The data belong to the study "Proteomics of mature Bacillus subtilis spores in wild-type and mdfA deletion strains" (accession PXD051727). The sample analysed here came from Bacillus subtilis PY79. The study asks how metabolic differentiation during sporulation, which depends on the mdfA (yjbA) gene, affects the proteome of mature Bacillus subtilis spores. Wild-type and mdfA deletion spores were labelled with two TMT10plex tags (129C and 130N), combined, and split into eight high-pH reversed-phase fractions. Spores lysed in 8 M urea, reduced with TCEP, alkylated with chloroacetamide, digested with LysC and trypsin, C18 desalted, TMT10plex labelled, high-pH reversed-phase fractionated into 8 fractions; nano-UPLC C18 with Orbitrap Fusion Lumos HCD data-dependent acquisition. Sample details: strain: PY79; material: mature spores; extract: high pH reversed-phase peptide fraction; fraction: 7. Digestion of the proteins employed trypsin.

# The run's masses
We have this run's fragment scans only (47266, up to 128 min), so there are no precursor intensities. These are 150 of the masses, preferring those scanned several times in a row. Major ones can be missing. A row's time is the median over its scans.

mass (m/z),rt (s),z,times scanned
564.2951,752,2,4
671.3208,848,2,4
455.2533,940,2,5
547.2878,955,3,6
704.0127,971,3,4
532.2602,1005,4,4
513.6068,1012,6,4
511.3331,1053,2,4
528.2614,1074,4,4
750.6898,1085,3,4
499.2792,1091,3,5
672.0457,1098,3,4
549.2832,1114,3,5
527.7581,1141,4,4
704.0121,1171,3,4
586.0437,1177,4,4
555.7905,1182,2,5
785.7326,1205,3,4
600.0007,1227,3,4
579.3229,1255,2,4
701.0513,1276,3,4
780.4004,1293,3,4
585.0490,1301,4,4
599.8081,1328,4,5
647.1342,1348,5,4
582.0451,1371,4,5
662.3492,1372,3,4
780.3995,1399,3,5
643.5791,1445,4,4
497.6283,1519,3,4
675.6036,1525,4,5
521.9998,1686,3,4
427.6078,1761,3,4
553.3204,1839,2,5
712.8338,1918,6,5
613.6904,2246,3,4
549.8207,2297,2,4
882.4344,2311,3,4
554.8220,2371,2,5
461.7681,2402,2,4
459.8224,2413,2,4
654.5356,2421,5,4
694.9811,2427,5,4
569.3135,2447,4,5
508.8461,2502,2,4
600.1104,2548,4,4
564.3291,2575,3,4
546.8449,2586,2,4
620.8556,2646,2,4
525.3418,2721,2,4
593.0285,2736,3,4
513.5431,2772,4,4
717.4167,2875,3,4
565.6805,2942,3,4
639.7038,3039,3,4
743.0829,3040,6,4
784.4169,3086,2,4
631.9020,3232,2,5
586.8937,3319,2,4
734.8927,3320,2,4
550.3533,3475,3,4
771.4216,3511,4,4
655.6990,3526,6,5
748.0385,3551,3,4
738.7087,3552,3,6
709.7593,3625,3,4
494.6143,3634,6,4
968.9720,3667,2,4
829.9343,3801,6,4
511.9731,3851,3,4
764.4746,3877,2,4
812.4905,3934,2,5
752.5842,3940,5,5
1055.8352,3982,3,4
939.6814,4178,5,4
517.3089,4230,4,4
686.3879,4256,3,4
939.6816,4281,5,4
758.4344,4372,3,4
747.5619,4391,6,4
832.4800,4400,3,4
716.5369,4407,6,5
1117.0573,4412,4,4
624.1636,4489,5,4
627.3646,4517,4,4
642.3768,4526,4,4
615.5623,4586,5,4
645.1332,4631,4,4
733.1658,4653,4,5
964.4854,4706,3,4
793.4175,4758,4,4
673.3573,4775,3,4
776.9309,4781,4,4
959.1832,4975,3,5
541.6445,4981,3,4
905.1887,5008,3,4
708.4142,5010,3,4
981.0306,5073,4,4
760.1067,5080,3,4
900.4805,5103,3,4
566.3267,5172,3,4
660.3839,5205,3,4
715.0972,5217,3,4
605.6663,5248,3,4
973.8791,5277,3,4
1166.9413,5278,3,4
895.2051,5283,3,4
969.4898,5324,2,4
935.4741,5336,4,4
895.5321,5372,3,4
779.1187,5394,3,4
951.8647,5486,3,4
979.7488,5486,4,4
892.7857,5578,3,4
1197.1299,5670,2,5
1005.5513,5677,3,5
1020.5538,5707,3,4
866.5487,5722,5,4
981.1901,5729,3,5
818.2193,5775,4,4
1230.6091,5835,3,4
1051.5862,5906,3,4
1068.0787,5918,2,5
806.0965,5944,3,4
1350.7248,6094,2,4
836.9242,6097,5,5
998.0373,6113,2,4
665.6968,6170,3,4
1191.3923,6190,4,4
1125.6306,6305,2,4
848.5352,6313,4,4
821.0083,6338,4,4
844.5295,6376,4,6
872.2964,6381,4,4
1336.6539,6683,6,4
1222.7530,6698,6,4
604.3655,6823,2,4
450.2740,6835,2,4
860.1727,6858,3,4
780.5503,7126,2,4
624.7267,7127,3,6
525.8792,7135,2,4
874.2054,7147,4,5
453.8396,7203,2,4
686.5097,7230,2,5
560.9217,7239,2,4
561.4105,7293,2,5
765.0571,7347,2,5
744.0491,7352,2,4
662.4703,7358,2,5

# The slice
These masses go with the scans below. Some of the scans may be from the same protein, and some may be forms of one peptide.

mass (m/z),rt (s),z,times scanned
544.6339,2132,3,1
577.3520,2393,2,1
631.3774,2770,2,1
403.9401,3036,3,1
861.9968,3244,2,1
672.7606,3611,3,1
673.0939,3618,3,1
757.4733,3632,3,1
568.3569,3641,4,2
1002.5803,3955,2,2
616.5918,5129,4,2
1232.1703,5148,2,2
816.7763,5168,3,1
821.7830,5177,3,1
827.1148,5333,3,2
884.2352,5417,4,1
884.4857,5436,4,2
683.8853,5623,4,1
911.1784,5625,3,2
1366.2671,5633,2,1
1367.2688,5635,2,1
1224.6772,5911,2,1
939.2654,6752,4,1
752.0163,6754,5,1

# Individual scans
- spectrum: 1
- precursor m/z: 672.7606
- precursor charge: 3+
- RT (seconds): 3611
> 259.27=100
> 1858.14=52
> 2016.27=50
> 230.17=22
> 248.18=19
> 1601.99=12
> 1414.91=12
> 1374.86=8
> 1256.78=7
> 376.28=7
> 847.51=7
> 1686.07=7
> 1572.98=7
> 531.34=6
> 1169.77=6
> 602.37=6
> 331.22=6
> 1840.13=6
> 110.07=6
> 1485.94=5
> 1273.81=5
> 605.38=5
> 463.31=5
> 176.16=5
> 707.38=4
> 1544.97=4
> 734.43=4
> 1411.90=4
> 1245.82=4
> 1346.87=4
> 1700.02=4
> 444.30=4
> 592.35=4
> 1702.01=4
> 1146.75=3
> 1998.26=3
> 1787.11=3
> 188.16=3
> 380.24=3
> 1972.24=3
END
Identified fragments:
| m/z | ion |
|---|---|
| 230.17 | whole tag |
| 331.22 | b1 |
| 376.28 | y1 |
| 444.30 | b2 |
| 531.34 | b3 |
| 602.37 | b4 |
| 605.38 | y3 |
| 734.43 | y4 |
| 847.51 | y5 |
| 1169.77 | b7 |
| 1411.90 | b9 |
| 1414.91 | y8 |
| 1485.94 | y9 |
| 1572.98 | y10 |
| 1686.07 | y11 |
| 2016.27 | parent |
Call: (+229.16)-TISAPLK(+229.16)LETQK(+229.16)
Confidence: 0.99
Protein: Ribose import binding protein RbsB (rbsB, P36949)

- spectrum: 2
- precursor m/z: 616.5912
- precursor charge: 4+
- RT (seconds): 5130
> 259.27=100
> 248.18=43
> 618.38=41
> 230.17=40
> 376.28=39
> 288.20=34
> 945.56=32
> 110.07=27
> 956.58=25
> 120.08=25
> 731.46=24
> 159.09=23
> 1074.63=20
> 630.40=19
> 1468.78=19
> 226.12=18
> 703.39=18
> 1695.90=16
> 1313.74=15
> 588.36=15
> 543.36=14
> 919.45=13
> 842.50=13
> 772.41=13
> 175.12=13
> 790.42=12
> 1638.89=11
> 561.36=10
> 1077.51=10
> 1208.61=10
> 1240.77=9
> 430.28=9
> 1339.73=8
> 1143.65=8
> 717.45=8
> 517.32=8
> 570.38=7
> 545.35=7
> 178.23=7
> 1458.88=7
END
Identified fragments:
| m/z | ion |
|---|---|
| 159.09 | imm(W) |
| 230.17 | whole tag |
| 376.28 | y1 |
| 517.32 | b3 |
| 561.36 | y3 |
| 588.36 | b4 |
| 618.38 | y4 |
| 703.39 | b5 |
| 731.46 | y5 |
| 772.41 | b6-H2O |
| 790.42 | b6 |
| 842.50 | y6-NH3 |
| 919.45 | b7-H2O |
| 956.58 | y7 |
| 1077.51 | b9-H2O |
| 1208.61 | b10 |
Call: (+229.16)-ISSADSM(+15.99)ASLWIPQLGGQK(+229.16)
Confidence: 0.99
Protein: Quinol oxidase subunit 2 (qoxA, P34957)

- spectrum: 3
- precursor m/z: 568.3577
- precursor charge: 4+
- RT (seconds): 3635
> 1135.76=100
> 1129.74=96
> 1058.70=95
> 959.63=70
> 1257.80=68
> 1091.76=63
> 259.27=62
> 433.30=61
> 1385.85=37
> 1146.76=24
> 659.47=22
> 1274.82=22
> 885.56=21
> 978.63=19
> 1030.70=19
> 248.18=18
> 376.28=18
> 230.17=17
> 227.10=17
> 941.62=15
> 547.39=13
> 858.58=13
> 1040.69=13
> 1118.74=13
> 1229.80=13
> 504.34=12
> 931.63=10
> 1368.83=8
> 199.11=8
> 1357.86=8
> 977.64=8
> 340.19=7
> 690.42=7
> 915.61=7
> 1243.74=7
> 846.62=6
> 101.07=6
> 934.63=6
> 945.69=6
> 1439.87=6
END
Identified fragments:
| m/z | ion |
|---|---|
| 101.07 | imm(Q) |
| 199.11 | internal PE-CO |
| 227.10 | internal PE |
| 230.17 | whole tag |
| 340.19 | internal PEL |
| 376.28 | y1 |
| 433.30 | y2 |
| 659.47 | y4 |
| 858.58 | b4 |
| 885.56 | y6 |
| 931.63 | a5 |
| 941.62 | b5-H2O |
| 959.63 | b5 |
| 1030.70 | a6 |
| 1040.69 | b6-H2O |
| 1058.70 | b6 |
| 1129.74 | b7 |
| 1229.80 | a8 |
| 1257.80 | b8 |
| 1357.86 | a9 |
| 1368.83 | b9-NH3 |
| 1385.85 | b9 |
Call: (+229.16)-K(+229.16)LSATVAQQPELIGK(+229.16)
Confidence: 0.99
Protein: Ribose import binding protein RbsB (rbsB, P36949)

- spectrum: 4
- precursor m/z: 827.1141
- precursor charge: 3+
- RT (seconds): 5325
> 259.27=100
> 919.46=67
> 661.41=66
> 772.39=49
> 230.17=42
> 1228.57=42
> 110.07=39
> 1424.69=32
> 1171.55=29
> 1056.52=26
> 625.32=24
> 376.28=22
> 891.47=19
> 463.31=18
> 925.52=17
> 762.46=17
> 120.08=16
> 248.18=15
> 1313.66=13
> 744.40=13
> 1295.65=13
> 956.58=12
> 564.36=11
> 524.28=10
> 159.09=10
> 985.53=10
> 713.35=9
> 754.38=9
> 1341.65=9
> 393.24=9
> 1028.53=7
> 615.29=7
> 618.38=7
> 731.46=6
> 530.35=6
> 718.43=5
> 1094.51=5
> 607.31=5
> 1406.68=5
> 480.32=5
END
Identified fragments:
| m/z | ion |
|---|---|
| 159.09 | imm(W) |
| 230.17 | whole tag |
| 376.28 | y1 |
| 618.38 | y4 |
| 731.46 | y5 |
| 772.39 | b6-H2O |
| 956.58 | y7 |
Call: (+229.16)-ISSADSM(+31.99)ASLWIPQLGGQK(+229.16)
Confidence: 0.30
Not ruled out: (+229.16)-ISSADSMASLW(+31.99)IPQLGGQK(+229.16), probability 0.10
The peaks do not settle the modification site.
Protein: Quinol oxidase subunit 2 (qoxA, P34957), if the peptide is right

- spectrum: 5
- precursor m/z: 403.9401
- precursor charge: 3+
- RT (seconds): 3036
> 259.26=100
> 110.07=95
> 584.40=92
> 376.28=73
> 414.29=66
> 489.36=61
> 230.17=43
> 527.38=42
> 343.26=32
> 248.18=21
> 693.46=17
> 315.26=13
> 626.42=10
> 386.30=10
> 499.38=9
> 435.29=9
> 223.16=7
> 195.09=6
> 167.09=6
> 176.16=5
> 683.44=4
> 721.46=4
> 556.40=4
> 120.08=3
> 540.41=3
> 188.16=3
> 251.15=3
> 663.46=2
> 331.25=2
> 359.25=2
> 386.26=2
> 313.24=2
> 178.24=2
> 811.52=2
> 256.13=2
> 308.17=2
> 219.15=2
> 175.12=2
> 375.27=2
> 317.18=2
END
Identified fragments:
| m/z | ion |
|---|---|
| 110.07 | imm(H) |
| 167.09 | internal GH-CO |
| 195.09 | internal GH |
| 223.16 | internal HI-CO |
| 230.17 | whole tag |
| 251.15 | internal HI |
| 308.17 | internal LGH |
| 315.26 | a1 |
| 343.26 | b1 |
| 359.25 | y1-NH3 |
| 376.28 | y1 |
| 386.30 | a2 |
| 414.29 | b2 |
| 489.36 | y2 |
| 499.38 | a3 |
| 527.38 | b3 |
| 556.40 | a4 |
| 584.40 | b4 |
| 626.42 | y3 |
| 683.44 | y4 |
| 693.46 | a5 |
| 721.46 | b5 |
Call: (+229.16)-LALGHIK(+229.16)
Confidence: 0.99
Protein: Aspartokinase 1 (dapG, Q04795)

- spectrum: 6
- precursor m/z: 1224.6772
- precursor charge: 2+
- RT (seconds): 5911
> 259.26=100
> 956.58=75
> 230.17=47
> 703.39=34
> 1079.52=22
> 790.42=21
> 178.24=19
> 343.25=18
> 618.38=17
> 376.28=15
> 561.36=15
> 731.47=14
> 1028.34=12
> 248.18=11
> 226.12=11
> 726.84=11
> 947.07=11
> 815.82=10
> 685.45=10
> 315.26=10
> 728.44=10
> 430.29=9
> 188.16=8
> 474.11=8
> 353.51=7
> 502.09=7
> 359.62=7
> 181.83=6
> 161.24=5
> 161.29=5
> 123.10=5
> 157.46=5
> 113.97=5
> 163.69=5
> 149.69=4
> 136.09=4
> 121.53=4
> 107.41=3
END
Identified fragments:
| m/z | ion |
|---|---|
| 226.12 | internal PQ |
| 230.17 | whole tag |
| 315.26 | a1 |
| 343.25 | b1 |
| 376.28 | y1 |
| 430.29 | b2 |
| 561.36 | y3 |
| 618.38 | y4 |
| 703.39 | b5 |
| 728.44 | y11++ |
| 731.47 | y5 |
| 790.42 | b6 |
| 956.58 | y7 |
| 1079.52 | b9 |
Call: (+229.16)-ISSADSMASLWIPQLGGQK(+229.16) selected as M+1
Confidence: 0.99
Protein: Quinol oxidase subunit 2 (qoxA, P34957)

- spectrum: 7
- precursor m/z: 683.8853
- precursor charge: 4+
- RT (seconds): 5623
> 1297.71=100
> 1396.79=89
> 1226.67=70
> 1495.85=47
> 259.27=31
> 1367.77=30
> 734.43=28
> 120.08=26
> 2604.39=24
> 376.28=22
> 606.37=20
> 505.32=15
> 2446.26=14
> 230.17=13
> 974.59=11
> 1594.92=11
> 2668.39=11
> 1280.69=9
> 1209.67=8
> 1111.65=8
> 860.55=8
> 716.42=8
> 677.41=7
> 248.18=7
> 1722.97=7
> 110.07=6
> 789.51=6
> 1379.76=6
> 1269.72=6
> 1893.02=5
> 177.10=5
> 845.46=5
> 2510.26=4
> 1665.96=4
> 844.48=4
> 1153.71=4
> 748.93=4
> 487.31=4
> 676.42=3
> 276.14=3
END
Identified fragments:
| m/z | ion |
|---|---|
| 110.07 | imm(H) |
| 120.08 | imm(F) |
| 230.17 | whole tag |
| 276.14 | internal FQ |
| 376.28 | y1 |
| 487.31 | y2-H2O |
| 505.32 | y2 |
| 606.37 | y3 |
| 676.42 | b4 |
| 677.41 | y4 |
| 716.42 | y5-H2O |
| 734.43 | y5 |
| 789.51 | b5 |
| 844.48 | y6-H2O |
| 845.46 | y6-NH3 |
| 860.55 | b6 |
| 974.59 | b7 |
| 1111.65 | b8 |
| 1226.67 | b9 |
| 1269.72 | a10 |
| 1280.69 | b10-NH3 |
| 1297.71 | b10 |
| 1379.76 | b11-NH3 |
| 1396.79 | b11 |
| 1495.85 | b12 |
| 1594.92 | b13 |
| 1665.96 | b14 |
| 1722.97 | b15 |
Call: (+229.16)-LFSVLANHDAVVVAGFQGATEK(+229.16) selected as M+1
Confidence: 0.99
Protein: Aspartokinase 1 (dapG, Q04795)

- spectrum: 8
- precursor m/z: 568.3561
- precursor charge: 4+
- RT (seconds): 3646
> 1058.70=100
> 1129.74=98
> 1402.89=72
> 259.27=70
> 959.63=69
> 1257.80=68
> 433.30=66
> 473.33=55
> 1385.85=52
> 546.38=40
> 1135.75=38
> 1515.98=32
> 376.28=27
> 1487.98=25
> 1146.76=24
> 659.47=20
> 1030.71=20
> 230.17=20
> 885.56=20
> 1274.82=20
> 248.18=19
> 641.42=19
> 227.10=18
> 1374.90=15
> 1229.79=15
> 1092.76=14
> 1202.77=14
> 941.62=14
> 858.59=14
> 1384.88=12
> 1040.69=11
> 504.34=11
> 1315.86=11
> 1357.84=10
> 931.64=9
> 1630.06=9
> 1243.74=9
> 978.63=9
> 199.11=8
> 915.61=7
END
Same precursor as scan 3 and at about the same time. The peaks in common include that scan's b6, b7, b8, b9, y1, y2, y4 and y6.
Identified fragments:
| m/z | ion |
|---|---|
| 199.11 | internal PE-CO |
| 227.10 | internal PE |
| 230.17 | whole tag |
| 376.28 | y1 |
| 433.30 | y2 |
| 546.38 | y3 |
| 659.47 | y4 |
| 858.59 | b4 |
| 885.56 | y6 |
| 931.64 | a5 |
| 941.62 | b5-H2O |
| 959.63 | b5 |
| 1030.71 | a6 |
| 1040.69 | b6-H2O |
| 1058.70 | b6 |
| 1129.74 | b7 |
| 1257.80 | b8 |
| 1385.85 | b9 |
Call: (+229.16)-K(+229.16)LSATVAQQPELIGK(+229.16)
Confidence: 0.99
Protein: Ribose import binding protein RbsB (rbsB, P36949)

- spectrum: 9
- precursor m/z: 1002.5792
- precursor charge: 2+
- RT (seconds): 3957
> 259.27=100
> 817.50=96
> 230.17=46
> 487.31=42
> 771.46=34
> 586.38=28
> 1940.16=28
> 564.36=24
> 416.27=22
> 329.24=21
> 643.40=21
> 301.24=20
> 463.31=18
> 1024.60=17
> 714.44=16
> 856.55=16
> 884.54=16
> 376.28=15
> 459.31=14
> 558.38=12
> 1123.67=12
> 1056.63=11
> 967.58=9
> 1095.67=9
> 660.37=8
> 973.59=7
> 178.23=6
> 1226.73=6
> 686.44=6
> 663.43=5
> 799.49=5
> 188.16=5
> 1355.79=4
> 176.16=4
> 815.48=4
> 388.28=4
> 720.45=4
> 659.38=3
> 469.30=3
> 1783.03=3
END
Identified fragments:
| m/z | ion |
|---|---|
| 230.17 | whole tag |
| 301.24 | a1 |
| 329.24 | b1 |
| 376.28 | y1 |
| 388.28 | a2 |
| 416.27 | b2 |
| 459.31 | a3 |
| 463.31 | y2 |
| 469.30 | b3-H2O |
| 487.31 | b3 |
| 558.38 | a4 |
| 564.36 | y3 |
| 586.38 | b4 |
| 643.40 | b5 |
| 663.43 | y4 |
| 686.44 | a6 |
| 714.44 | b6 |
| 720.45 | y5 |
| 771.46 | b7 |
| 799.49 | y6-H2O |
| 817.50 | y6 |
| 856.55 | a8 |
| 884.54 | b8 |
| 967.58 | b9-CH4SO |
| 973.59 | y8 |
| 1024.60 | b10-CH4SO |
| 1056.63 | y9-CH4SO |
| 1123.67 | b11-CH4SO |
| 1226.73 | y11-CH4SO |
Call: (+229.16)-VSAVGAGIM(+15.99)GVPGVTSK(+229.16)
Confidence: 0.99
Protein: Aspartokinase 1 (dapG, Q04795)

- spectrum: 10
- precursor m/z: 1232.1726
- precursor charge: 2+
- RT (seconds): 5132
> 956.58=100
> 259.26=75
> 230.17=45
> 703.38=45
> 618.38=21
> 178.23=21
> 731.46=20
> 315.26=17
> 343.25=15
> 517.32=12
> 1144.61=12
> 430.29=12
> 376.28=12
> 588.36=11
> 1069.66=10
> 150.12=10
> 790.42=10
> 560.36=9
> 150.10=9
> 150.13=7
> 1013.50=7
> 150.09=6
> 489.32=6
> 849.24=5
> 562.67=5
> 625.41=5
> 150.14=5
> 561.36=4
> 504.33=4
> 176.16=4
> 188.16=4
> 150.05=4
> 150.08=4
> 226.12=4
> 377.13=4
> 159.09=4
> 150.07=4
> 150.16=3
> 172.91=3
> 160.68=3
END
The same neutral mass as scan 2, in a different charge state and at about the same time. The peaks in common include scan 2's b4, b5, b6, y1, y3, y4, y5 and y7.
Identified fragments:
| m/z | ion |
|---|---|
| 159.09 | imm(W) |
| 226.12 | internal PQ |
| 230.17 | whole tag |
| 315.26 | a1 |
| 343.25 | b1 |
| 376.28 | y1 |
| 430.29 | b2 |
| 489.32 | a3 |
| 504.33 | y2 |
| 517.32 | b3 |
| 560.36 | a4 |
| 561.36 | y3 |
| 588.36 | b4 |
| 618.38 | y4 |
| 703.38 | b5 |
| 731.46 | y5 |
| 790.42 | b6 |
| 956.58 | y7 |
| 1069.66 | y8 |
| 1144.61 | b10-CH4SO |
Call: (+229.16)-ISSADSM(+15.99)ASLWIPQLGGQK(+229.16)
Confidence: 0.99
Protein: Quinol oxidase subunit 2 (qoxA, P34957)

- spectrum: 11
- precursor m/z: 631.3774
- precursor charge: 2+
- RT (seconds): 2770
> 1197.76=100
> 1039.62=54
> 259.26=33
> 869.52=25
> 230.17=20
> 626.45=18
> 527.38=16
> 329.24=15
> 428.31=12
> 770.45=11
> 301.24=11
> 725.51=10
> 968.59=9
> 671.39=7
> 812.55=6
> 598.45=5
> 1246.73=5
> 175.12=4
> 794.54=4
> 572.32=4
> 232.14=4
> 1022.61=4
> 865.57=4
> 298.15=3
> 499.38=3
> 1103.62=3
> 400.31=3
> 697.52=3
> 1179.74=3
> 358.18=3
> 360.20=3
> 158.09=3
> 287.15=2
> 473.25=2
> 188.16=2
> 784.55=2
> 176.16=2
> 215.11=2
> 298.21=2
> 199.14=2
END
Identified fragments:
| m/z | ion |
|---|---|
| 158.09 | y1-NH3 |
| 175.12 | y1 |
| 215.11 | y2-NH3 |
| 230.17 | whole tag |
| 232.14 | y2 |
| 298.21 | internal VVV |
| 301.24 | a1 |
| 329.24 | b1 |
| 400.31 | a2 |
| 428.31 | b2 |
| 473.25 | y5-CH4SO |
| 499.38 | a3 |
| 527.38 | b3 |
| 572.32 | y6-CH4SO |
| 598.45 | a4 |
| 626.45 | b4 |
| 671.39 | y7-CH4SO |
| 697.52 | a5 |
| 725.51 | b5 |
| 770.45 | y8-CH4SO |
| 784.55 | a6 |
| 794.54 | b6-H2O |
| 812.55 | b6 |
| 865.57 | b7-H2O |
| 869.52 | y9-CH4SO |
Call: (+229.16)-VVVVVSAM(+15.99)GR
Confidence: 0.99
Protein: Aspartokinase 1 (dapG, Q04795)

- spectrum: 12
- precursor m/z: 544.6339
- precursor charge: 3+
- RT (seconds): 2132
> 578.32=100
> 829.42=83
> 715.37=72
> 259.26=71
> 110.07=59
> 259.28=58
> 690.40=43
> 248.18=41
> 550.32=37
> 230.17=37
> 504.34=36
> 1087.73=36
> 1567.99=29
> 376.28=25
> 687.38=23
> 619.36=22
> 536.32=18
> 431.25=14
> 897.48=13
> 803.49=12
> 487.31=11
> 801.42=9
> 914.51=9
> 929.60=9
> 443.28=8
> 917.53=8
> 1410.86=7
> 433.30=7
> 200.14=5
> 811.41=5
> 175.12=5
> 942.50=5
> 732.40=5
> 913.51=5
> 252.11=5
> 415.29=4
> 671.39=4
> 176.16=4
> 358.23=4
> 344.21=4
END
Identified fragments:
| m/z | ion |
|---|---|
| 110.07 | imm(H) |
| 230.17 | whole tag |
| 252.11 | internal HN |
| 376.28 | y1 |
| 431.25 | b3 |
| 487.31 | y2-NH3 |
| 504.34 | y2 |
| 550.32 | a4 |
| 578.32 | b4 |
| 619.36 | y3 |
| 687.38 | a5 |
| 690.40 | y4 |
| 715.37 | b5 |
| 801.42 | a6 |
| 803.49 | y5 |
| 811.41 | b6-H2O |
| 829.42 | b6 |
| 914.51 | a7 |
| 917.53 | y6 |
| 942.50 | b7 |
Call: (+229.16)-GSGFHNIADQK(+229.16)
Confidence: 0.99
Protein: Ribose import binding protein RbsB (rbsB, P36949)

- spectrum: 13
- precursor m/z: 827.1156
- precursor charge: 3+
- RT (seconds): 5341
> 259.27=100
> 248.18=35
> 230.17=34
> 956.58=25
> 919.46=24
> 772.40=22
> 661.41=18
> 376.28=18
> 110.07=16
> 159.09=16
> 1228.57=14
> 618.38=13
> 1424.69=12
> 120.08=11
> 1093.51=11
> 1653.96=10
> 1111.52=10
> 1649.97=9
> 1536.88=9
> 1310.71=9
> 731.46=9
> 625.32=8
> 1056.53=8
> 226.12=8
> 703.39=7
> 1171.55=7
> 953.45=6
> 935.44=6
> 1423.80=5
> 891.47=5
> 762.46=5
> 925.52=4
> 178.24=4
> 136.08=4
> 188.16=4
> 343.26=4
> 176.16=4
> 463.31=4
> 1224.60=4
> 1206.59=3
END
Compared with scan 2, the neutral mass is about 15.99 Da heavier. The peaks in common include that scan's b5, y1, y4, y5 and y7. Moved by the same mass: scan 2's b10 to 1224.60.
Identified fragments:
| m/z | ion |
|---|---|
| 159.09 | imm(W) |
| 230.17 | whole tag |
| 343.26 | b1 |
| 376.28 | y1 |
| 618.38 | y4 |
| 703.39 | b5 |
| 731.46 | y5 |
| 935.44 | b7-H2O |
| 953.45 | b7 |
| 956.58 | y7 |
| 1093.51 | b9-H2O |
| 1111.52 | b9 |
| 1206.59 | b10-H2O |
| 1224.60 | b10 |
Call: (+229.16)-ISSADSM(+31.99)ASLWIPQLGGQK(+229.16)
Confidence: 0.90
Protein: Quinol oxidase subunit 2 (qoxA, P34957)

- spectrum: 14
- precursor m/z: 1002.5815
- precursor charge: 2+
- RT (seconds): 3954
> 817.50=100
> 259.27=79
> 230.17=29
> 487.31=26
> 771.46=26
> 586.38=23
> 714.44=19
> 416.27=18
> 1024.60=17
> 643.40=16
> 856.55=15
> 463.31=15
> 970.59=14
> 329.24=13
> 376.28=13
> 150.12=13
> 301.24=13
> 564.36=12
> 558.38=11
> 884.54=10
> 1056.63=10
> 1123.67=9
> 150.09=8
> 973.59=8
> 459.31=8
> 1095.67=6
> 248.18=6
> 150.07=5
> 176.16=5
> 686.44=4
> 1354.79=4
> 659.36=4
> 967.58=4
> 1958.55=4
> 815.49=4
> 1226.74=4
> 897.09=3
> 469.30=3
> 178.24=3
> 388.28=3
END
The same precursor as scan 9 and at about the same time. Recurring here: scan 9's b6, b7, b8, y1, y2, y3, y6 and y8.
Identified fragments:
| m/z | ion |
|---|---|
| 230.17 | whole tag |
| 301.24 | a1 |
| 329.24 | b1 |
| 376.28 | y1 |
| 388.28 | a2 |
| 416.27 | b2 |
| 459.31 | a3 |
| 463.31 | y2 |
| 469.30 | b3-H2O |
| 487.31 | b3 |
| 558.38 | a4 |
| 564.36 | y3 |
| 586.38 | b4 |
| 643.40 | b5 |
| 686.44 | a6 |
| 714.44 | b6 |
| 771.46 | b7 |
| 817.50 | y6 |
| 856.55 | a8 |
| 884.54 | b8 |
| 967.58 | b9-CH4SO |
| 970.59 | parent-CH4SO++ |
| 973.59 | y8 |
| 1024.60 | b10-CH4SO |
| 1056.63 | y9-CH4SO |
| 1123.67 | b11-CH4SO |
| 1226.74 | y11-CH4SO |
| 1354.79 | y13-CH4SO |
Call: (+229.16)-VSAVGAGIM(+15.99)GVPGVTSK(+229.16)
Confidence: 0.99
Protein: Aspartokinase 1 (dapG, Q04795)

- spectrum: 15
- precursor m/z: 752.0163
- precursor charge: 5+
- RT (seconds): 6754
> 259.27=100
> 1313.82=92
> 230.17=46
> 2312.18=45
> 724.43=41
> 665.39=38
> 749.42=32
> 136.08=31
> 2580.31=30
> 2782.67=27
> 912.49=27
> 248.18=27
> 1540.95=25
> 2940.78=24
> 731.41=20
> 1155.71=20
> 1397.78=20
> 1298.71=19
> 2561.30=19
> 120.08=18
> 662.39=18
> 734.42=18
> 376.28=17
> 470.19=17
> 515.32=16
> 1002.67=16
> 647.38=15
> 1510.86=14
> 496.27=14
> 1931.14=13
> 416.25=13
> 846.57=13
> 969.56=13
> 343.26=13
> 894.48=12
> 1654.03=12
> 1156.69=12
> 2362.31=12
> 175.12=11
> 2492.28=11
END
Identified fragments:
| m/z | ion |
|---|---|
| 120.08 | imm(F) |
| 136.08 | imm(Y) |
| 230.17 | whole tag |
| 376.28 | y1 |
| 416.25 | b1 |
| 470.19 | internal PEQD |
| 515.32 | b2 |
| 662.39 | b3 |
| 731.41 | b4-H2O |
| 749.42 | b4 |
| 846.57 | y5 |
| 894.48 | b5-H2O |
| 912.49 | b5 |
| 1002.67 | y6 |
| 1313.82 | y9 |
| 1540.95 | y11 |
| 1654.03 | y12 |
| 1931.14 | y14 |
Call: (+229.16)-WVFSYPEQDIETVNYLNIPVDRPILFK(+229.16) selected as M+2
Confidence: 0.85
Protein: Quinol oxidase subunit 2 (qoxA, P34957)

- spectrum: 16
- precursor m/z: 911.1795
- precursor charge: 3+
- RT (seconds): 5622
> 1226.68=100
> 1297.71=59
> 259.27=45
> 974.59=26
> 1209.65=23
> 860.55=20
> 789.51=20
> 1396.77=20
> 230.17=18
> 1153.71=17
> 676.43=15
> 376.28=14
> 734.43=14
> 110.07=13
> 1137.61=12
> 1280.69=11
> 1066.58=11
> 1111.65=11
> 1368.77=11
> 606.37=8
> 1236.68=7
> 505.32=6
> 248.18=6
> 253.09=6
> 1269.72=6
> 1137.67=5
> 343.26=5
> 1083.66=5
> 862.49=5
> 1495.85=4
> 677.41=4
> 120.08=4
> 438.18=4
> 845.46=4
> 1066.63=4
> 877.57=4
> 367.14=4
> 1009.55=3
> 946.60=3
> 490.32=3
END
Identified fragments:
| m/z | ion |
|---|---|
| 110.07 | imm(H) |
| 120.08 | imm(F) |
| 230.17 | whole tag |
| 253.09 | internal HD |
| 343.26 | b1 |
| 367.14 | internal NHD |
| 376.28 | y1 |
| 438.18 | internal ANHD |
| 490.32 | b2 |
| 505.32 | y2 |
| 606.37 | y3 |
| 676.43 | b4 |
| 734.43 | y5 |
| 789.51 | b5 |
| 845.46 | y6-NH3 |
| 860.55 | b6 |
| 862.49 | y6 |
| 946.60 | a7 |
| 974.59 | b7 |
| 1009.55 | y7 |
| 1066.58 | y8 |
| 1083.66 | a8 |
| 1111.65 | b8 |
| 1137.61 | y9 |
| 1209.65 | b9-NH3 |
| 1226.68 | b9 |
| 1236.68 | y10 |
| 1269.72 | a10 |
| 1280.69 | b10-NH3 |
| 1297.71 | b10 |
| 1495.85 | b12 |
Call: (+229.16)-LFSVLANHDAVVVAGFQGATEK(+229.16)
Confidence: 0.99
Protein: Aspartokinase 1 (dapG, Q04795)

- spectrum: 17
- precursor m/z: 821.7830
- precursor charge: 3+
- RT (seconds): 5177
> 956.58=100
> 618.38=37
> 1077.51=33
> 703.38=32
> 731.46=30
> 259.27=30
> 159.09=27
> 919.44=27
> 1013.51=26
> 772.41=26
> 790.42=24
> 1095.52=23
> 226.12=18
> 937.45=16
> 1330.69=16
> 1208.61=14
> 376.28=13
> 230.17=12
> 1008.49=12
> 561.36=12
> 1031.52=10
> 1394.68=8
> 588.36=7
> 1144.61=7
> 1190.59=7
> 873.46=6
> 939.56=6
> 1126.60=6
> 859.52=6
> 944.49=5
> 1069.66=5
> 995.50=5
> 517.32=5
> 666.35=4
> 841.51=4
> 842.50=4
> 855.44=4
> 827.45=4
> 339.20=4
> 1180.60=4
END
Same neutral mass as scan 10, at another charge. Shared peaks include that scan's b5, b6, y1, y3, y4, y5, y7 and y8.
Identified fragments:
| m/z | ion |
|---|---|
| 159.09 | imm(W) |
| 226.12 | internal PQ |
| 230.17 | whole tag |
| 339.20 | internal IPQ |
| 376.28 | y1 |
| 517.32 | b3 |
| 561.36 | y3 |
| 588.36 | b4 |
| 618.38 | y4 |
| 703.38 | b5 |
| 731.46 | y5 |
| 772.41 | b6-H2O |
| 790.42 | b6 |
| 842.50 | y6-NH3 |
| 859.52 | y6 |
| 873.46 | b7-CH4SO |
| 919.44 | b7-H2O |
| 937.45 | b7 |
| 944.49 | b8-CH4SO |
| 956.58 | y7 |
| 1008.49 | b8 |
| 1031.52 | b9-CH4SO |
| 1069.66 | y8 |
| 1077.51 | b9-H2O |
| 1095.52 | b9 |
| 1144.61 | b10-CH4SO |
| 1180.60 | a10 |
| 1190.59 | b10-H2O |
| 1208.61 | b10 |
| 1330.69 | b11-CH4SO |
| 1394.68 | b11 |
Call: (+229.16)-ISSADSM(+15.99)ASLWIPQLGGQK(+229.16)
Confidence: 0.99
Protein: Quinol oxidase subunit 2 (qoxA, P34957)

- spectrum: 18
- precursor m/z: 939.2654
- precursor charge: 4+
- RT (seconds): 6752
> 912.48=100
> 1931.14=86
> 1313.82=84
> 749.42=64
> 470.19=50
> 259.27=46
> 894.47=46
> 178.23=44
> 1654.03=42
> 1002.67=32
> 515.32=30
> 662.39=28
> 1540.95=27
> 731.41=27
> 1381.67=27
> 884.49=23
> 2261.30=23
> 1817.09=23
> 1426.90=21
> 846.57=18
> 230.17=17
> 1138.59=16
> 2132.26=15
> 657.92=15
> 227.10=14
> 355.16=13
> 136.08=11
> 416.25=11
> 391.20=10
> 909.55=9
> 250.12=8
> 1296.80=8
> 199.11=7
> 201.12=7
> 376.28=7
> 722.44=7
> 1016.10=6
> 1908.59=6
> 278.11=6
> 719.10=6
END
Identified fragments:
| m/z | ion |
|---|---|
| 136.08 | imm(Y) |
| 199.11 | internal PE-CO |
| 201.12 | internal TV |
| 227.10 | internal PE |
| 230.17 | whole tag |
| 250.12 | internal NY-CO |
| 278.11 | internal NY |
| 355.16 | internal PEQ |
| 376.28 | y1 |
| 391.20 | internal NYL |
| 416.25 | b1 |
| 470.19 | internal PEQD |
| 515.32 | b2 |
| 662.39 | b3 |
| 731.41 | b4-H2O |
| 749.42 | b4 |
| 846.57 | y5 |
| 884.49 | a5 |
| 894.47 | b5-H2O |
| 912.48 | b5 |
| 1002.67 | y6 |
| 1138.59 | b7 |
| 1296.80 | y9-NH3 |
| 1313.82 | y9 |
| 1381.67 | b9 |
| 1426.90 | y10 |
| 1540.95 | y11 |
| 1654.03 | y12 |
| 1817.09 | y13 |
| 1931.14 | y14 |
Call: (+229.16)-WVFSYPEQDIETVNYLNIPVDRPILFK(+229.16)
Confidence: 0.99
Protein: Quinol oxidase subunit 2 (qoxA, P34957)

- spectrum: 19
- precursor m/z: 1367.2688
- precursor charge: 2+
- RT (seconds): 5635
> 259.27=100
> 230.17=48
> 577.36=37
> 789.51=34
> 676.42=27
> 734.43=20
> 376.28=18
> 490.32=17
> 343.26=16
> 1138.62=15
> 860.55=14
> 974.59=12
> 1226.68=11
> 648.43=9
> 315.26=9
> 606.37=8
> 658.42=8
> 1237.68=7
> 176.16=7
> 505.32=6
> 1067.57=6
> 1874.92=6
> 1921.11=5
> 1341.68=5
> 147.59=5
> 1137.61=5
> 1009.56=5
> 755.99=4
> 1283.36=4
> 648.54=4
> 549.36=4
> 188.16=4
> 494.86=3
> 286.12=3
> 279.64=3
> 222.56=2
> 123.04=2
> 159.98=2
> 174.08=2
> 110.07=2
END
Identified fragments:
| m/z | ion |
|---|---|
| 110.07 | imm(H) |
| 230.17 | whole tag |
| 315.26 | a1 |
| 343.26 | b1 |
| 376.28 | y1 |
| 490.32 | b2 |
| 505.32 | y2 |
| 549.36 | a3 |
| 577.36 | b3 |
| 606.37 | y3 |
| 648.43 | a4 |
| 658.42 | b4-H2O |
| 676.42 | b4 |
| 734.43 | y5 |
| 789.51 | b5 |
| 860.55 | b6 |
| 974.59 | b7 |
| 1009.56 | y7 |
| 1137.61 | y9 |
| 1138.62 | y9 isotope |
| 1226.68 | b9 |
Call: (+229.16)-LFSVLANHDAVVVAGFQGATEK(+229.16) selected as M+2
Confidence: 0.98
Protein: Aspartokinase 1 (dapG, Q04795)

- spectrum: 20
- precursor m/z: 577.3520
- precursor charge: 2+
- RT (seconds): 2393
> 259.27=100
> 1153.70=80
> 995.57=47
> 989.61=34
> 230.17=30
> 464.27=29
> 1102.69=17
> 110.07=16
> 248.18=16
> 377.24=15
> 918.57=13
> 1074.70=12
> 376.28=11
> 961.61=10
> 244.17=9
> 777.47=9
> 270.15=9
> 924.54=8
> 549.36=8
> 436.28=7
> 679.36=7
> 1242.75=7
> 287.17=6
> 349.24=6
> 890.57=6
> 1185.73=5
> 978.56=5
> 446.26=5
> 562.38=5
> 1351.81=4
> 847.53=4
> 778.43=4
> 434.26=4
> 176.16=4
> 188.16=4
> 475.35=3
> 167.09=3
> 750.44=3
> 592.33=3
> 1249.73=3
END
Identified fragments:
| m/z | ion |
|---|---|
| 230.17 | whole tag |
| 349.24 | a1 |
| 376.28 | y1 |
| 377.24 | b1 |
| 434.26 | b2 |
| 475.35 | y2 |
| 562.38 | y3 |
| 592.33 | b4 |
| 679.36 | b5 |
| 750.44 | a6 |
| 777.47 | y6 |
| 778.43 | b6 |
| 1153.70 | parent |
Call: (+229.16)-FGGTSVK(+229.16)
Confidence: 0.90
Protein: Aspartokinase 1 (dapG, Q04795)

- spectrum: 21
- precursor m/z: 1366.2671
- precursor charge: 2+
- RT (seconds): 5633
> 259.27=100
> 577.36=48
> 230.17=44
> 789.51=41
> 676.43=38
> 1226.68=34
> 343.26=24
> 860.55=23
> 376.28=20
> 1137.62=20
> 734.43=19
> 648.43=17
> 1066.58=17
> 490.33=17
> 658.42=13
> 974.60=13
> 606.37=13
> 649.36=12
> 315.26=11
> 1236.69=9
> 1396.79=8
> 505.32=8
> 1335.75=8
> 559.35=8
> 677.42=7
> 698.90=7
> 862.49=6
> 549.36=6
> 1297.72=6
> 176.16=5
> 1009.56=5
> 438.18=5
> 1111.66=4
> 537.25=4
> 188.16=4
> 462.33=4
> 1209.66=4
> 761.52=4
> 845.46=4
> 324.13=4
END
Same neutral mass as scan 16, at another charge and at about the same time. Recurring here: that scan's y2, y3, y5, y6, y7, y8, y9 and y10.
Identified fragments:
| m/z | ion |
|---|---|
| 230.17 | whole tag |
| 315.26 | a1 |
| 324.13 | internal HDA |
| 343.26 | b1 |
| 376.28 | y1 |
| 438.18 | internal ANHD |
| 462.33 | a2 |
| 490.33 | b2 |
| 505.32 | y2 |
| 549.36 | a3 |
| 559.35 | b3-H2O |
| 577.36 | b3 |
| 606.37 | y3 |
| 648.43 | a4 |
| 658.42 | b4-H2O |
| 676.43 | b4 |
| 698.90 | b11++ |
| 734.43 | y5 |
| 761.52 | a5 |
| 789.51 | b5 |
| 845.46 | y6-NH3 |
| 860.55 | b6 |
| 862.49 | y6 |
| 974.60 | b7 |
| 1009.56 | y7 |
| 1066.58 | y8 |
| 1111.66 | b8 |
| 1137.62 | y9 |
| 1209.66 | b9-NH3 |
| 1226.68 | b9 |
| 1236.69 | y10 |
| 1297.72 | b10 |
| 1335.75 | y11 |
| 1396.79 | b11 |
Call: (+229.16)-LFSVLANHDAVVVAGFQGATEK(+229.16)
Confidence: 0.99
Protein: Aspartokinase 1 (dapG, Q04795)

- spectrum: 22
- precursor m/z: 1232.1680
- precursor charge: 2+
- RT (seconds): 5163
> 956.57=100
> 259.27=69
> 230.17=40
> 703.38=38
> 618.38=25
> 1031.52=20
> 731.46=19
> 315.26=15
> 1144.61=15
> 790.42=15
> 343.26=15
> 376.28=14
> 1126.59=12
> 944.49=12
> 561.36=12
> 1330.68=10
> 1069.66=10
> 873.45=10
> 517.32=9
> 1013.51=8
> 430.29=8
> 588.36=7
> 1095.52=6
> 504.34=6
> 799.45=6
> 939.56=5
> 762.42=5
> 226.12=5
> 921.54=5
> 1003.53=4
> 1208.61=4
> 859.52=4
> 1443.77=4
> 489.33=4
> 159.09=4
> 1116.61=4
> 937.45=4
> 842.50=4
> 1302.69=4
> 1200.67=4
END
Same neutral mass as scan 17, in a different charge state and at about the same time. Recurring here: scan 17's b10, y1, y3, y4, y5, y6, y7 and y8.
Identified fragments:
| m/z | ion |
|---|---|
| 159.09 | imm(W) |
| 226.12 | internal PQ |
| 230.17 | whole tag |
| 315.26 | a1 |
| 343.26 | b1 |
| 376.28 | y1 |
| 430.29 | b2 |
| 489.33 | a3 |
| 504.34 | y2 |
| 517.32 | b3 |
| 561.36 | y3 |
| 588.36 | b4 |
| 618.38 | y4 |
| 703.38 | b5 |
| 731.46 | y5 |
| 762.42 | a6 |
| 790.42 | b6 |
| 842.50 | y6-NH3 |
| 859.52 | y6 |
| 873.45 | b7-CH4SO |
| 937.45 | b7 |
| 939.56 | y7-NH3 |
| 944.49 | b8-CH4SO |
| 956.57 | y7 |
| 1031.52 | b9-CH4SO |
| 1069.66 | y8 |
| 1095.52 | b9 |
| 1144.61 | b10-CH4SO |
| 1208.61 | b10 |
| 1330.68 | b11-CH4SO |
| 1443.77 | b12-CH4SO |
Call: (+229.16)-ISSADSM(+15.99)ASLWIPQLGGQK(+229.16)
Confidence: 0.99
Protein: Quinol oxidase subunit 2 (qoxA, P34957)

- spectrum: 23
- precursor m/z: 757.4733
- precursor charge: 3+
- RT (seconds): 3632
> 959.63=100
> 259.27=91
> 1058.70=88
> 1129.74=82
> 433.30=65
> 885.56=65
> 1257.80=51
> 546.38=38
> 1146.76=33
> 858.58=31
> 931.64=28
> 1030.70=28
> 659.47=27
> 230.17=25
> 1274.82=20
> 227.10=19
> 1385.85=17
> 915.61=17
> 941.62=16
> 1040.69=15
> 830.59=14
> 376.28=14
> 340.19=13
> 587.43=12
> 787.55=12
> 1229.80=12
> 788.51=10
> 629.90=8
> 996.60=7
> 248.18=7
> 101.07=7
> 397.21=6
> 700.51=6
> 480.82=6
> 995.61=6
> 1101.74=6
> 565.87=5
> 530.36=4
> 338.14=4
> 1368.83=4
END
Same neutral mass as scan 8, in a different charge state and at about the same time. Shared peaks include that scan's b7, b8, b9, y1, y2, y3, y4 and y6.
Identified fragments:
| m/z | ion |
|---|---|
| 101.07 | imm(Q) |
| 227.10 | internal PE |
| 230.17 | whole tag |
| 340.19 | internal PEL |
| 376.28 | y1 |
| 433.30 | y2 |
| 546.38 | y3 |
| 587.43 | b1 |
| 659.47 | y4 |
| 700.51 | b2 |
| 787.55 | b3 |
| 788.51 | y5 |
| 830.59 | a4 |
| 858.58 | b4 |
| 885.56 | y6 |
| 931.64 | a5 |
| 941.62 | b5-H2O |
| 959.63 | b5 |
| 995.61 | y7-H2O |
| 996.60 | y7-NH3 |
| 1030.70 | a6 |
| 1040.69 | b6-H2O |
| 1058.70 | b6 |
| 1101.74 | a7 |
| 1129.74 | b7 |
| 1229.80 | a8 |
| 1257.80 | b8 |
| 1368.83 | b9-NH3 |
| 1385.85 | b9 |
Call: (+229.16)-K(+229.16)LSATVAQQPELIGK(+229.16)
Confidence: 0.99
Protein: Ribose import binding protein RbsB (rbsB, P36949)

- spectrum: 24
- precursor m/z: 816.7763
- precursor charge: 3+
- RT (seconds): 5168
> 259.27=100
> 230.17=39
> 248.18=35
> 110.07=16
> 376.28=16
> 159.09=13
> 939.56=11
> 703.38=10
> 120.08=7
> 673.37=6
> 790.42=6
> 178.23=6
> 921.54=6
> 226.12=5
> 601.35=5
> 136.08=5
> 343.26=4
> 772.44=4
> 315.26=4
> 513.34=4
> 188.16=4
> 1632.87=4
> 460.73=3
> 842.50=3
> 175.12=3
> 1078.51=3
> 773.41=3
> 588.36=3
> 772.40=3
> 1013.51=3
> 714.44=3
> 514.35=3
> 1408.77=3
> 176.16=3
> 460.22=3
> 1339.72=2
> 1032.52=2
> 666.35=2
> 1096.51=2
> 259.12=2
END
Identified fragments:
| m/z | ion |
|---|---|
| 159.09 | imm(W) |
| 230.17 | whole tag |
| 315.26 | a1 |
| 343.26 | b1 |
| 376.28 | y1 |
| 588.36 | b4 |
| 601.35 | y4-H2O |
| 703.38 | b5 |
| 772.40 | b6-H2O |
| 790.42 | b6 |
Call: (+229.16)-ISSADSMASLWIPQLGGQ(+0.98)K(+229.16)
Confidence: 0.40
Not ruled out: (+229.16)-ISSADSMASLWIPQ(+0.98)LGGQK(+229.16), probability 0.30; (+229.16)-ISSADSMASLWIPQLGGQK(+229.16) selected as M+1, probability 0.10
A deamidated peptide is hard to tell from a heavier isotope of the unmodified one.
Protein: Quinol oxidase subunit 2 (qoxA, P34957), if the peptide is right

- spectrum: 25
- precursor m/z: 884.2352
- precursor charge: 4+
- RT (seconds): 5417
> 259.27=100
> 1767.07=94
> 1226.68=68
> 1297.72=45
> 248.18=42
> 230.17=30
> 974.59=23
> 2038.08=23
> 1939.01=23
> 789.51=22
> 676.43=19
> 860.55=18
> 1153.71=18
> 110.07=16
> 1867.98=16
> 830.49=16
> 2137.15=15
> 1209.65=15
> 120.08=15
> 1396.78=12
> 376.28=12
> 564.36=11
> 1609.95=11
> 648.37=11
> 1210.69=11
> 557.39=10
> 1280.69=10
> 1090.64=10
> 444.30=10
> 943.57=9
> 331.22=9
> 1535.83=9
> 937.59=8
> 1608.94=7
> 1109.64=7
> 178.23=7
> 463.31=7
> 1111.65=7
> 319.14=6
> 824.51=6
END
Identified fragments:
| m/z | ion |
|---|---|
| 110.07 | imm(H) |
| 120.08 | imm(F) |
| 230.17 | whole tag |
| 648.37 | y6 |
| 676.43 | b4 |
| 789.51 | b5 |
| 860.55 | b6 |
| 974.59 | b7 |
| 1111.65 | b8 |
| 1209.65 | b9-NH3 |
| 1226.68 | b9 |
| 1280.69 | b10-NH3 |
| 1297.72 | b10 |
| 1396.78 | b11 |
| 1535.83 | y13 |
| 1867.98 | y16 |
| 1939.01 | y17 |
| 2038.08 | y18 |
| 2137.15 | y19 |
Call: (+229.16)-LFSVLANHDAVVVAGFQGATEK(+229.16)GDTTTIGR selected as M+1
Confidence: 0.90
Protein: Aspartokinase 1 (dapG, Q04795)

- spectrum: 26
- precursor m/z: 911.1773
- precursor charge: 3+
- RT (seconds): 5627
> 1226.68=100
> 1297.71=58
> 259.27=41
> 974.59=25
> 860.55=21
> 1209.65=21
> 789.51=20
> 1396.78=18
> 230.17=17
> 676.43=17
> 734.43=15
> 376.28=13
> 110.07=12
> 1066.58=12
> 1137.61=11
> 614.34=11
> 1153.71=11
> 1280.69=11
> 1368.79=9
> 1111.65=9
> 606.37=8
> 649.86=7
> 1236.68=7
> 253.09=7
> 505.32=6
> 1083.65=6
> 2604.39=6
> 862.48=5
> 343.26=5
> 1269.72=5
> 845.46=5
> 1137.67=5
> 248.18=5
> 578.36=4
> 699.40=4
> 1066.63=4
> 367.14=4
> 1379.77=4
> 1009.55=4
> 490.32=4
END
Same precursor as scan 16 and at about the same time. Recurring here: scan 16's y2, y3, y5, y6, y7, y8, y9 and y10.
Identified fragments:
| m/z | ion |
|---|---|
| 110.07 | imm(H) |
| 230.17 | whole tag |
| 253.09 | internal HD |
| 343.26 | b1 |
| 367.14 | internal NHD |
| 376.28 | y1 |
| 490.32 | b2 |
| 505.32 | y2 |
| 606.37 | y3 |
| 676.43 | b4 |
| 734.43 | y5 |
| 789.51 | b5 |
| 845.46 | y6-NH3 |
| 860.55 | b6 |
| 862.48 | y6 |
| 974.59 | b7 |
| 1009.55 | y7 |
| 1066.58 | y8 |
| 1083.65 | a8 |
| 1111.65 | b8 |
| 1137.61 | y9 |
| 1209.65 | b9-NH3 |
| 1226.68 | b9 |
| 1236.68 | y10 |
| 1269.72 | a10 |
| 1280.69 | b10-NH3 |
| 1297.71 | b10 |
| 1368.79 | a11 |
| 1396.78 | b11 |
Call: (+229.16)-LFSVLANHDAVVVAGFQGATEK(+229.16)
Confidence: 0.99
Protein: Aspartokinase 1 (dapG, Q04795)

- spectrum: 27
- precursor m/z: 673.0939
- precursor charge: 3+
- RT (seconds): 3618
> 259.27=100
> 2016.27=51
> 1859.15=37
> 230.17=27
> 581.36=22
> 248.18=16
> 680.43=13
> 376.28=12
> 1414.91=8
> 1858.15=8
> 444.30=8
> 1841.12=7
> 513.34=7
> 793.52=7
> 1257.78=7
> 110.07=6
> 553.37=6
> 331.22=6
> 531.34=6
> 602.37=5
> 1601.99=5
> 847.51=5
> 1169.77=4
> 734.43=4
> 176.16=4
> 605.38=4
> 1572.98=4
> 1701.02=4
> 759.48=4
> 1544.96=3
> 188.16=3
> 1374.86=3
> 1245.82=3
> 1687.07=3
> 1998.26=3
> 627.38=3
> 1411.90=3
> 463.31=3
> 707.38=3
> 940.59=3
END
Identified fragments:
| m/z | ion |
|---|---|
| 230.17 | whole tag |
| 331.22 | b1 |
| 376.28 | y1 |
| 444.30 | b2 |
| 531.34 | b3 |
| 602.37 | b4 |
| 605.38 | y3 |
| 734.43 | y4 |
| 847.51 | y5 |
| 1169.77 | b7 |
| 1411.90 | b9 |
| 1414.91 | y8 |
| 1572.98 | y10 |
| 2016.27 | parent |
Call: (+229.16)-TISAPLK(+229.16)LETQK(+229.16) selected as M+1
Confidence: 0.99
Protein: Ribose import binding protein RbsB (rbsB, P36949)

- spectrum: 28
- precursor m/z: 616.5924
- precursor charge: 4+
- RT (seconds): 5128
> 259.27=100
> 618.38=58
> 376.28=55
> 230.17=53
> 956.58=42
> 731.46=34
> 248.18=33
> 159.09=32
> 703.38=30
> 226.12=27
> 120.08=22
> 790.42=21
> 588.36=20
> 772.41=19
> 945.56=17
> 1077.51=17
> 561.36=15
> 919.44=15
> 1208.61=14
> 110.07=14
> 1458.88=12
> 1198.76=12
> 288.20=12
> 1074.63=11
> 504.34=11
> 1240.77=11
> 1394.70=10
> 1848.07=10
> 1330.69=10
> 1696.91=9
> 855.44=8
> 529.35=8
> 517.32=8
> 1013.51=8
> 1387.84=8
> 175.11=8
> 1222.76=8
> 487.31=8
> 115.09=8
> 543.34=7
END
The same precursor as scan 2 and at about the same time. The peaks in common include that scan's b5, b6, b10, y1, y3, y4, y5 and y7.
Identified fragments:
| m/z | ion |
|---|---|
| 159.09 | imm(W) |
| 226.12 | internal PQ |
| 230.17 | whole tag |
| 376.28 | y1 |
| 487.31 | y2-NH3 |
| 504.34 | y2 |
| 517.32 | b3 |
| 543.34 | y3-H2O |
| 561.36 | y3 |
| 588.36 | b4 |
| 618.38 | y4 |
| 703.38 | b5 |
| 731.46 | y5 |
| 772.41 | b6-H2O |
| 790.42 | b6 |
| 919.44 | b7-H2O |
| 956.58 | y7 |
| 1077.51 | b9-H2O |
| 1208.61 | b10 |
| 1330.69 | b11-CH4SO |
| 1394.70 | b11 |
Call: (+229.16)-ISSADSM(+15.99)ASLWIPQLGGQK(+229.16)
Confidence: 0.90
Protein: Quinol oxidase subunit 2 (qoxA, P34957)

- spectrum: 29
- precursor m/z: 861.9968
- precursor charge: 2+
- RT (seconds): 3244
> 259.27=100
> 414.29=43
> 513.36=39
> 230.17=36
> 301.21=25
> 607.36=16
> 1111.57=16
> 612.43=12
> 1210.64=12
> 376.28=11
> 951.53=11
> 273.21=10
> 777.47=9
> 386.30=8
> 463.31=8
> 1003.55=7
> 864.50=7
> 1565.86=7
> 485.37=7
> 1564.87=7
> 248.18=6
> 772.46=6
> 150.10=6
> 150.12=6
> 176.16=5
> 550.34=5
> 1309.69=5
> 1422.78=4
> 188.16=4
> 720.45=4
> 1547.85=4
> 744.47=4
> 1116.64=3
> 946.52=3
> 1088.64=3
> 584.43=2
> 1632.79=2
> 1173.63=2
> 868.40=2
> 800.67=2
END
Identified fragments:
| m/z | ion |
|---|---|
| 230.17 | whole tag |
| 273.21 | a1 |
| 301.21 | b1 |
| 376.28 | y1 |
| 386.30 | a2 |
| 414.29 | b2 |
| 463.31 | y2 |
| 485.37 | a3 |
| 513.36 | b3 |
| 550.34 | y3 |
| 584.43 | a4 |
| 607.36 | y4 |
| 612.43 | b4 |
| 720.45 | y5 |
| 744.47 | a5 |
| 772.46 | b5 |
| 777.47 | y6 |
| 864.50 | y7 |
| 946.52 | b7 |
| 951.53 | y8 |
| 1003.55 | b8 |
| 1088.64 | a9 |
| 1111.57 | y9 |
| 1116.64 | b9 |
| 1210.64 | y10 |
| 1309.69 | y11 |
| 1422.78 | y12 |
Call: (+229.16)-ALVVC(+57.02)SSGIGSSK(+229.16)
Confidence: 0.99
Protein: Transcriptional regulator MtlR (mtlR, P96574)

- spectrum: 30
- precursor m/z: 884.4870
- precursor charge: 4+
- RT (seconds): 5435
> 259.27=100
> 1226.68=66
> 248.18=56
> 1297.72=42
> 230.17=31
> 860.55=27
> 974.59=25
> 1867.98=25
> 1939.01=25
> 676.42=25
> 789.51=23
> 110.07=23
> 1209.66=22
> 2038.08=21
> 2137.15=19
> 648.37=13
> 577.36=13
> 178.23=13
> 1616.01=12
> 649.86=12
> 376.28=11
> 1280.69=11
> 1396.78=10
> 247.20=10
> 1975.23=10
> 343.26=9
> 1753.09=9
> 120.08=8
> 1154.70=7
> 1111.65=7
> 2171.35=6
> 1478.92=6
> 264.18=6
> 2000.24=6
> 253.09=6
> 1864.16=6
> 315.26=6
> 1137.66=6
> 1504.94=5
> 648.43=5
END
Identified fragments:
| m/z | ion |
|---|---|
| 110.07 | imm(H) |
| 120.08 | imm(F) |
| 230.17 | whole tag |
| 253.09 | internal HD |
| 315.26 | a1 |
| 343.26 | b1 |
| 577.36 | b3 |
| 648.37 | y6 |
| 648.43 | a4 |
| 676.42 | b4 |
| 789.51 | b5 |
| 860.55 | b6 |
| 974.59 | b7 |
| 1111.65 | b8 |
| 1209.66 | b9-NH3 |
| 1226.68 | b9 |
| 1280.69 | b10-NH3 |
| 1297.72 | b10 |
| 1396.78 | b11 |
| 1867.98 | y16 |
| 1939.01 | y17 |
| 2038.08 | y18 |
| 2137.15 | y19 |
Call: (+229.16)-LFSVLANHDAVVVAGFQGATEK(+229.16)GDTTTIGR selected as M+2
Confidence: 0.90
Protein: Aspartokinase 1 (dapG, Q04795)

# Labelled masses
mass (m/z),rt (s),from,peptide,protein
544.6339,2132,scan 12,(+229.16)-GSGFHNIADQK(+229.16),rbsB
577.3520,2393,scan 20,(+229.16)-FGGTSVK(+229.16),dapG
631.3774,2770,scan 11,(+229.16)-VVVVVSAM(+15.99)GR,dapG
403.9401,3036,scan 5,(+229.16)-LALGHIK(+229.16),dapG
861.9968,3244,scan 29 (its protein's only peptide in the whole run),(+229.16)-ALVVC(+57.02)SSGIGSSK(+229.16),mtlR (rests on one peptide)
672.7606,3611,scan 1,(+229.16)-TISAPLK(+229.16)LETQK(+229.16),rbsB
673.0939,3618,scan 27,(+229.16)-TISAPLK(+229.16)LETQK(+229.16) selected as M+1,rbsB
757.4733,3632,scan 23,(+229.16)-K(+229.16)LSATVAQQPELIGK(+229.16),rbsB
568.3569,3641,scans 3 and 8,(+229.16)-K(+229.16)LSATVAQQPELIGK(+229.16),rbsB
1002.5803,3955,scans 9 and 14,(+229.16)-VSAVGAGIM(+15.99)GVPGVTSK(+229.16),dapG
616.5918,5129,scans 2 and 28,(+229.16)-ISSADSM(+15.99)ASLWIPQLGGQK(+229.16),qoxA
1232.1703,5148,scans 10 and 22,(+229.16)-ISSADSM(+15.99)ASLWIPQLGGQK(+229.16),qoxA
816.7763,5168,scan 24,(+229.16)-ISSADSMASLWIPQLGGQ(+0.98)K(+229.16) (only a guess),"qoxA, if the peptide is right"
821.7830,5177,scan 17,(+229.16)-ISSADSM(+15.99)ASLWIPQLGGQK(+229.16),qoxA
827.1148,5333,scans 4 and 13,(+229.16)-ISSADSM(+31.99)ASLWIPQLGGQK(+229.16),qoxA
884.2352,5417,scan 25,(+229.16)-LFSVLANHDAVVVAGFQGATEK(+229.16)GDTTTIGR selected as M+1,dapG
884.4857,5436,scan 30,(+229.16)-LFSVLANHDAVVVAGFQGATEK(+229.16)GDTTTIGR selected as M+2,dapG
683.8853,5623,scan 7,(+229.16)-LFSVLANHDAVVVAGFQGATEK(+229.16) selected as M+1,dapG
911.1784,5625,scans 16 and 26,(+229.16)-LFSVLANHDAVVVAGFQGATEK(+229.16),dapG
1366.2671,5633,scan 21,(+229.16)-LFSVLANHDAVVVAGFQGATEK(+229.16),dapG
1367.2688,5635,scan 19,(+229.16)-LFSVLANHDAVVVAGFQGATEK(+229.16) selected as M+2,dapG
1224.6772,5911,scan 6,(+229.16)-ISSADSMASLWIPQLGGQK(+229.16) selected as M+1,qoxA
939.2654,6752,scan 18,(+229.16)-WVFSYPEQDIETVNYLNIPVDRPILFK(+229.16),qoxA
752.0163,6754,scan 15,(+229.16)-WVFSYPEQDIETVNYLNIPVDRPILFK(+229.16) selected as M+2,qoxA

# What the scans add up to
- Scans 1, 3, 8, 12, 23 and 27: 3 peptides of Ribose import binding protein RbsB (rbsB, P36949). These scans cover residues 178-188, 262-276 and 294-305 of its 305 residues.
- Scans 2, 6, 10, 13, 15, 17, 18, 22 and 28: 2 peptides of Quinol oxidase subunit 2 (qoxA, P34957). These scans cover residues 142-187 of its 321 residues. Scans 4 and 24 may belong here too.
- Scans 5, 7, 9, 11, 14, 16, 19, 20, 21, 25, 26 and 30: 6 peptides of Aspartokinase 1 (dapG, Q04795). These scans cover residues 8-14, 21-27, 36-45, 126-155 and 342-358 of its 404 residues.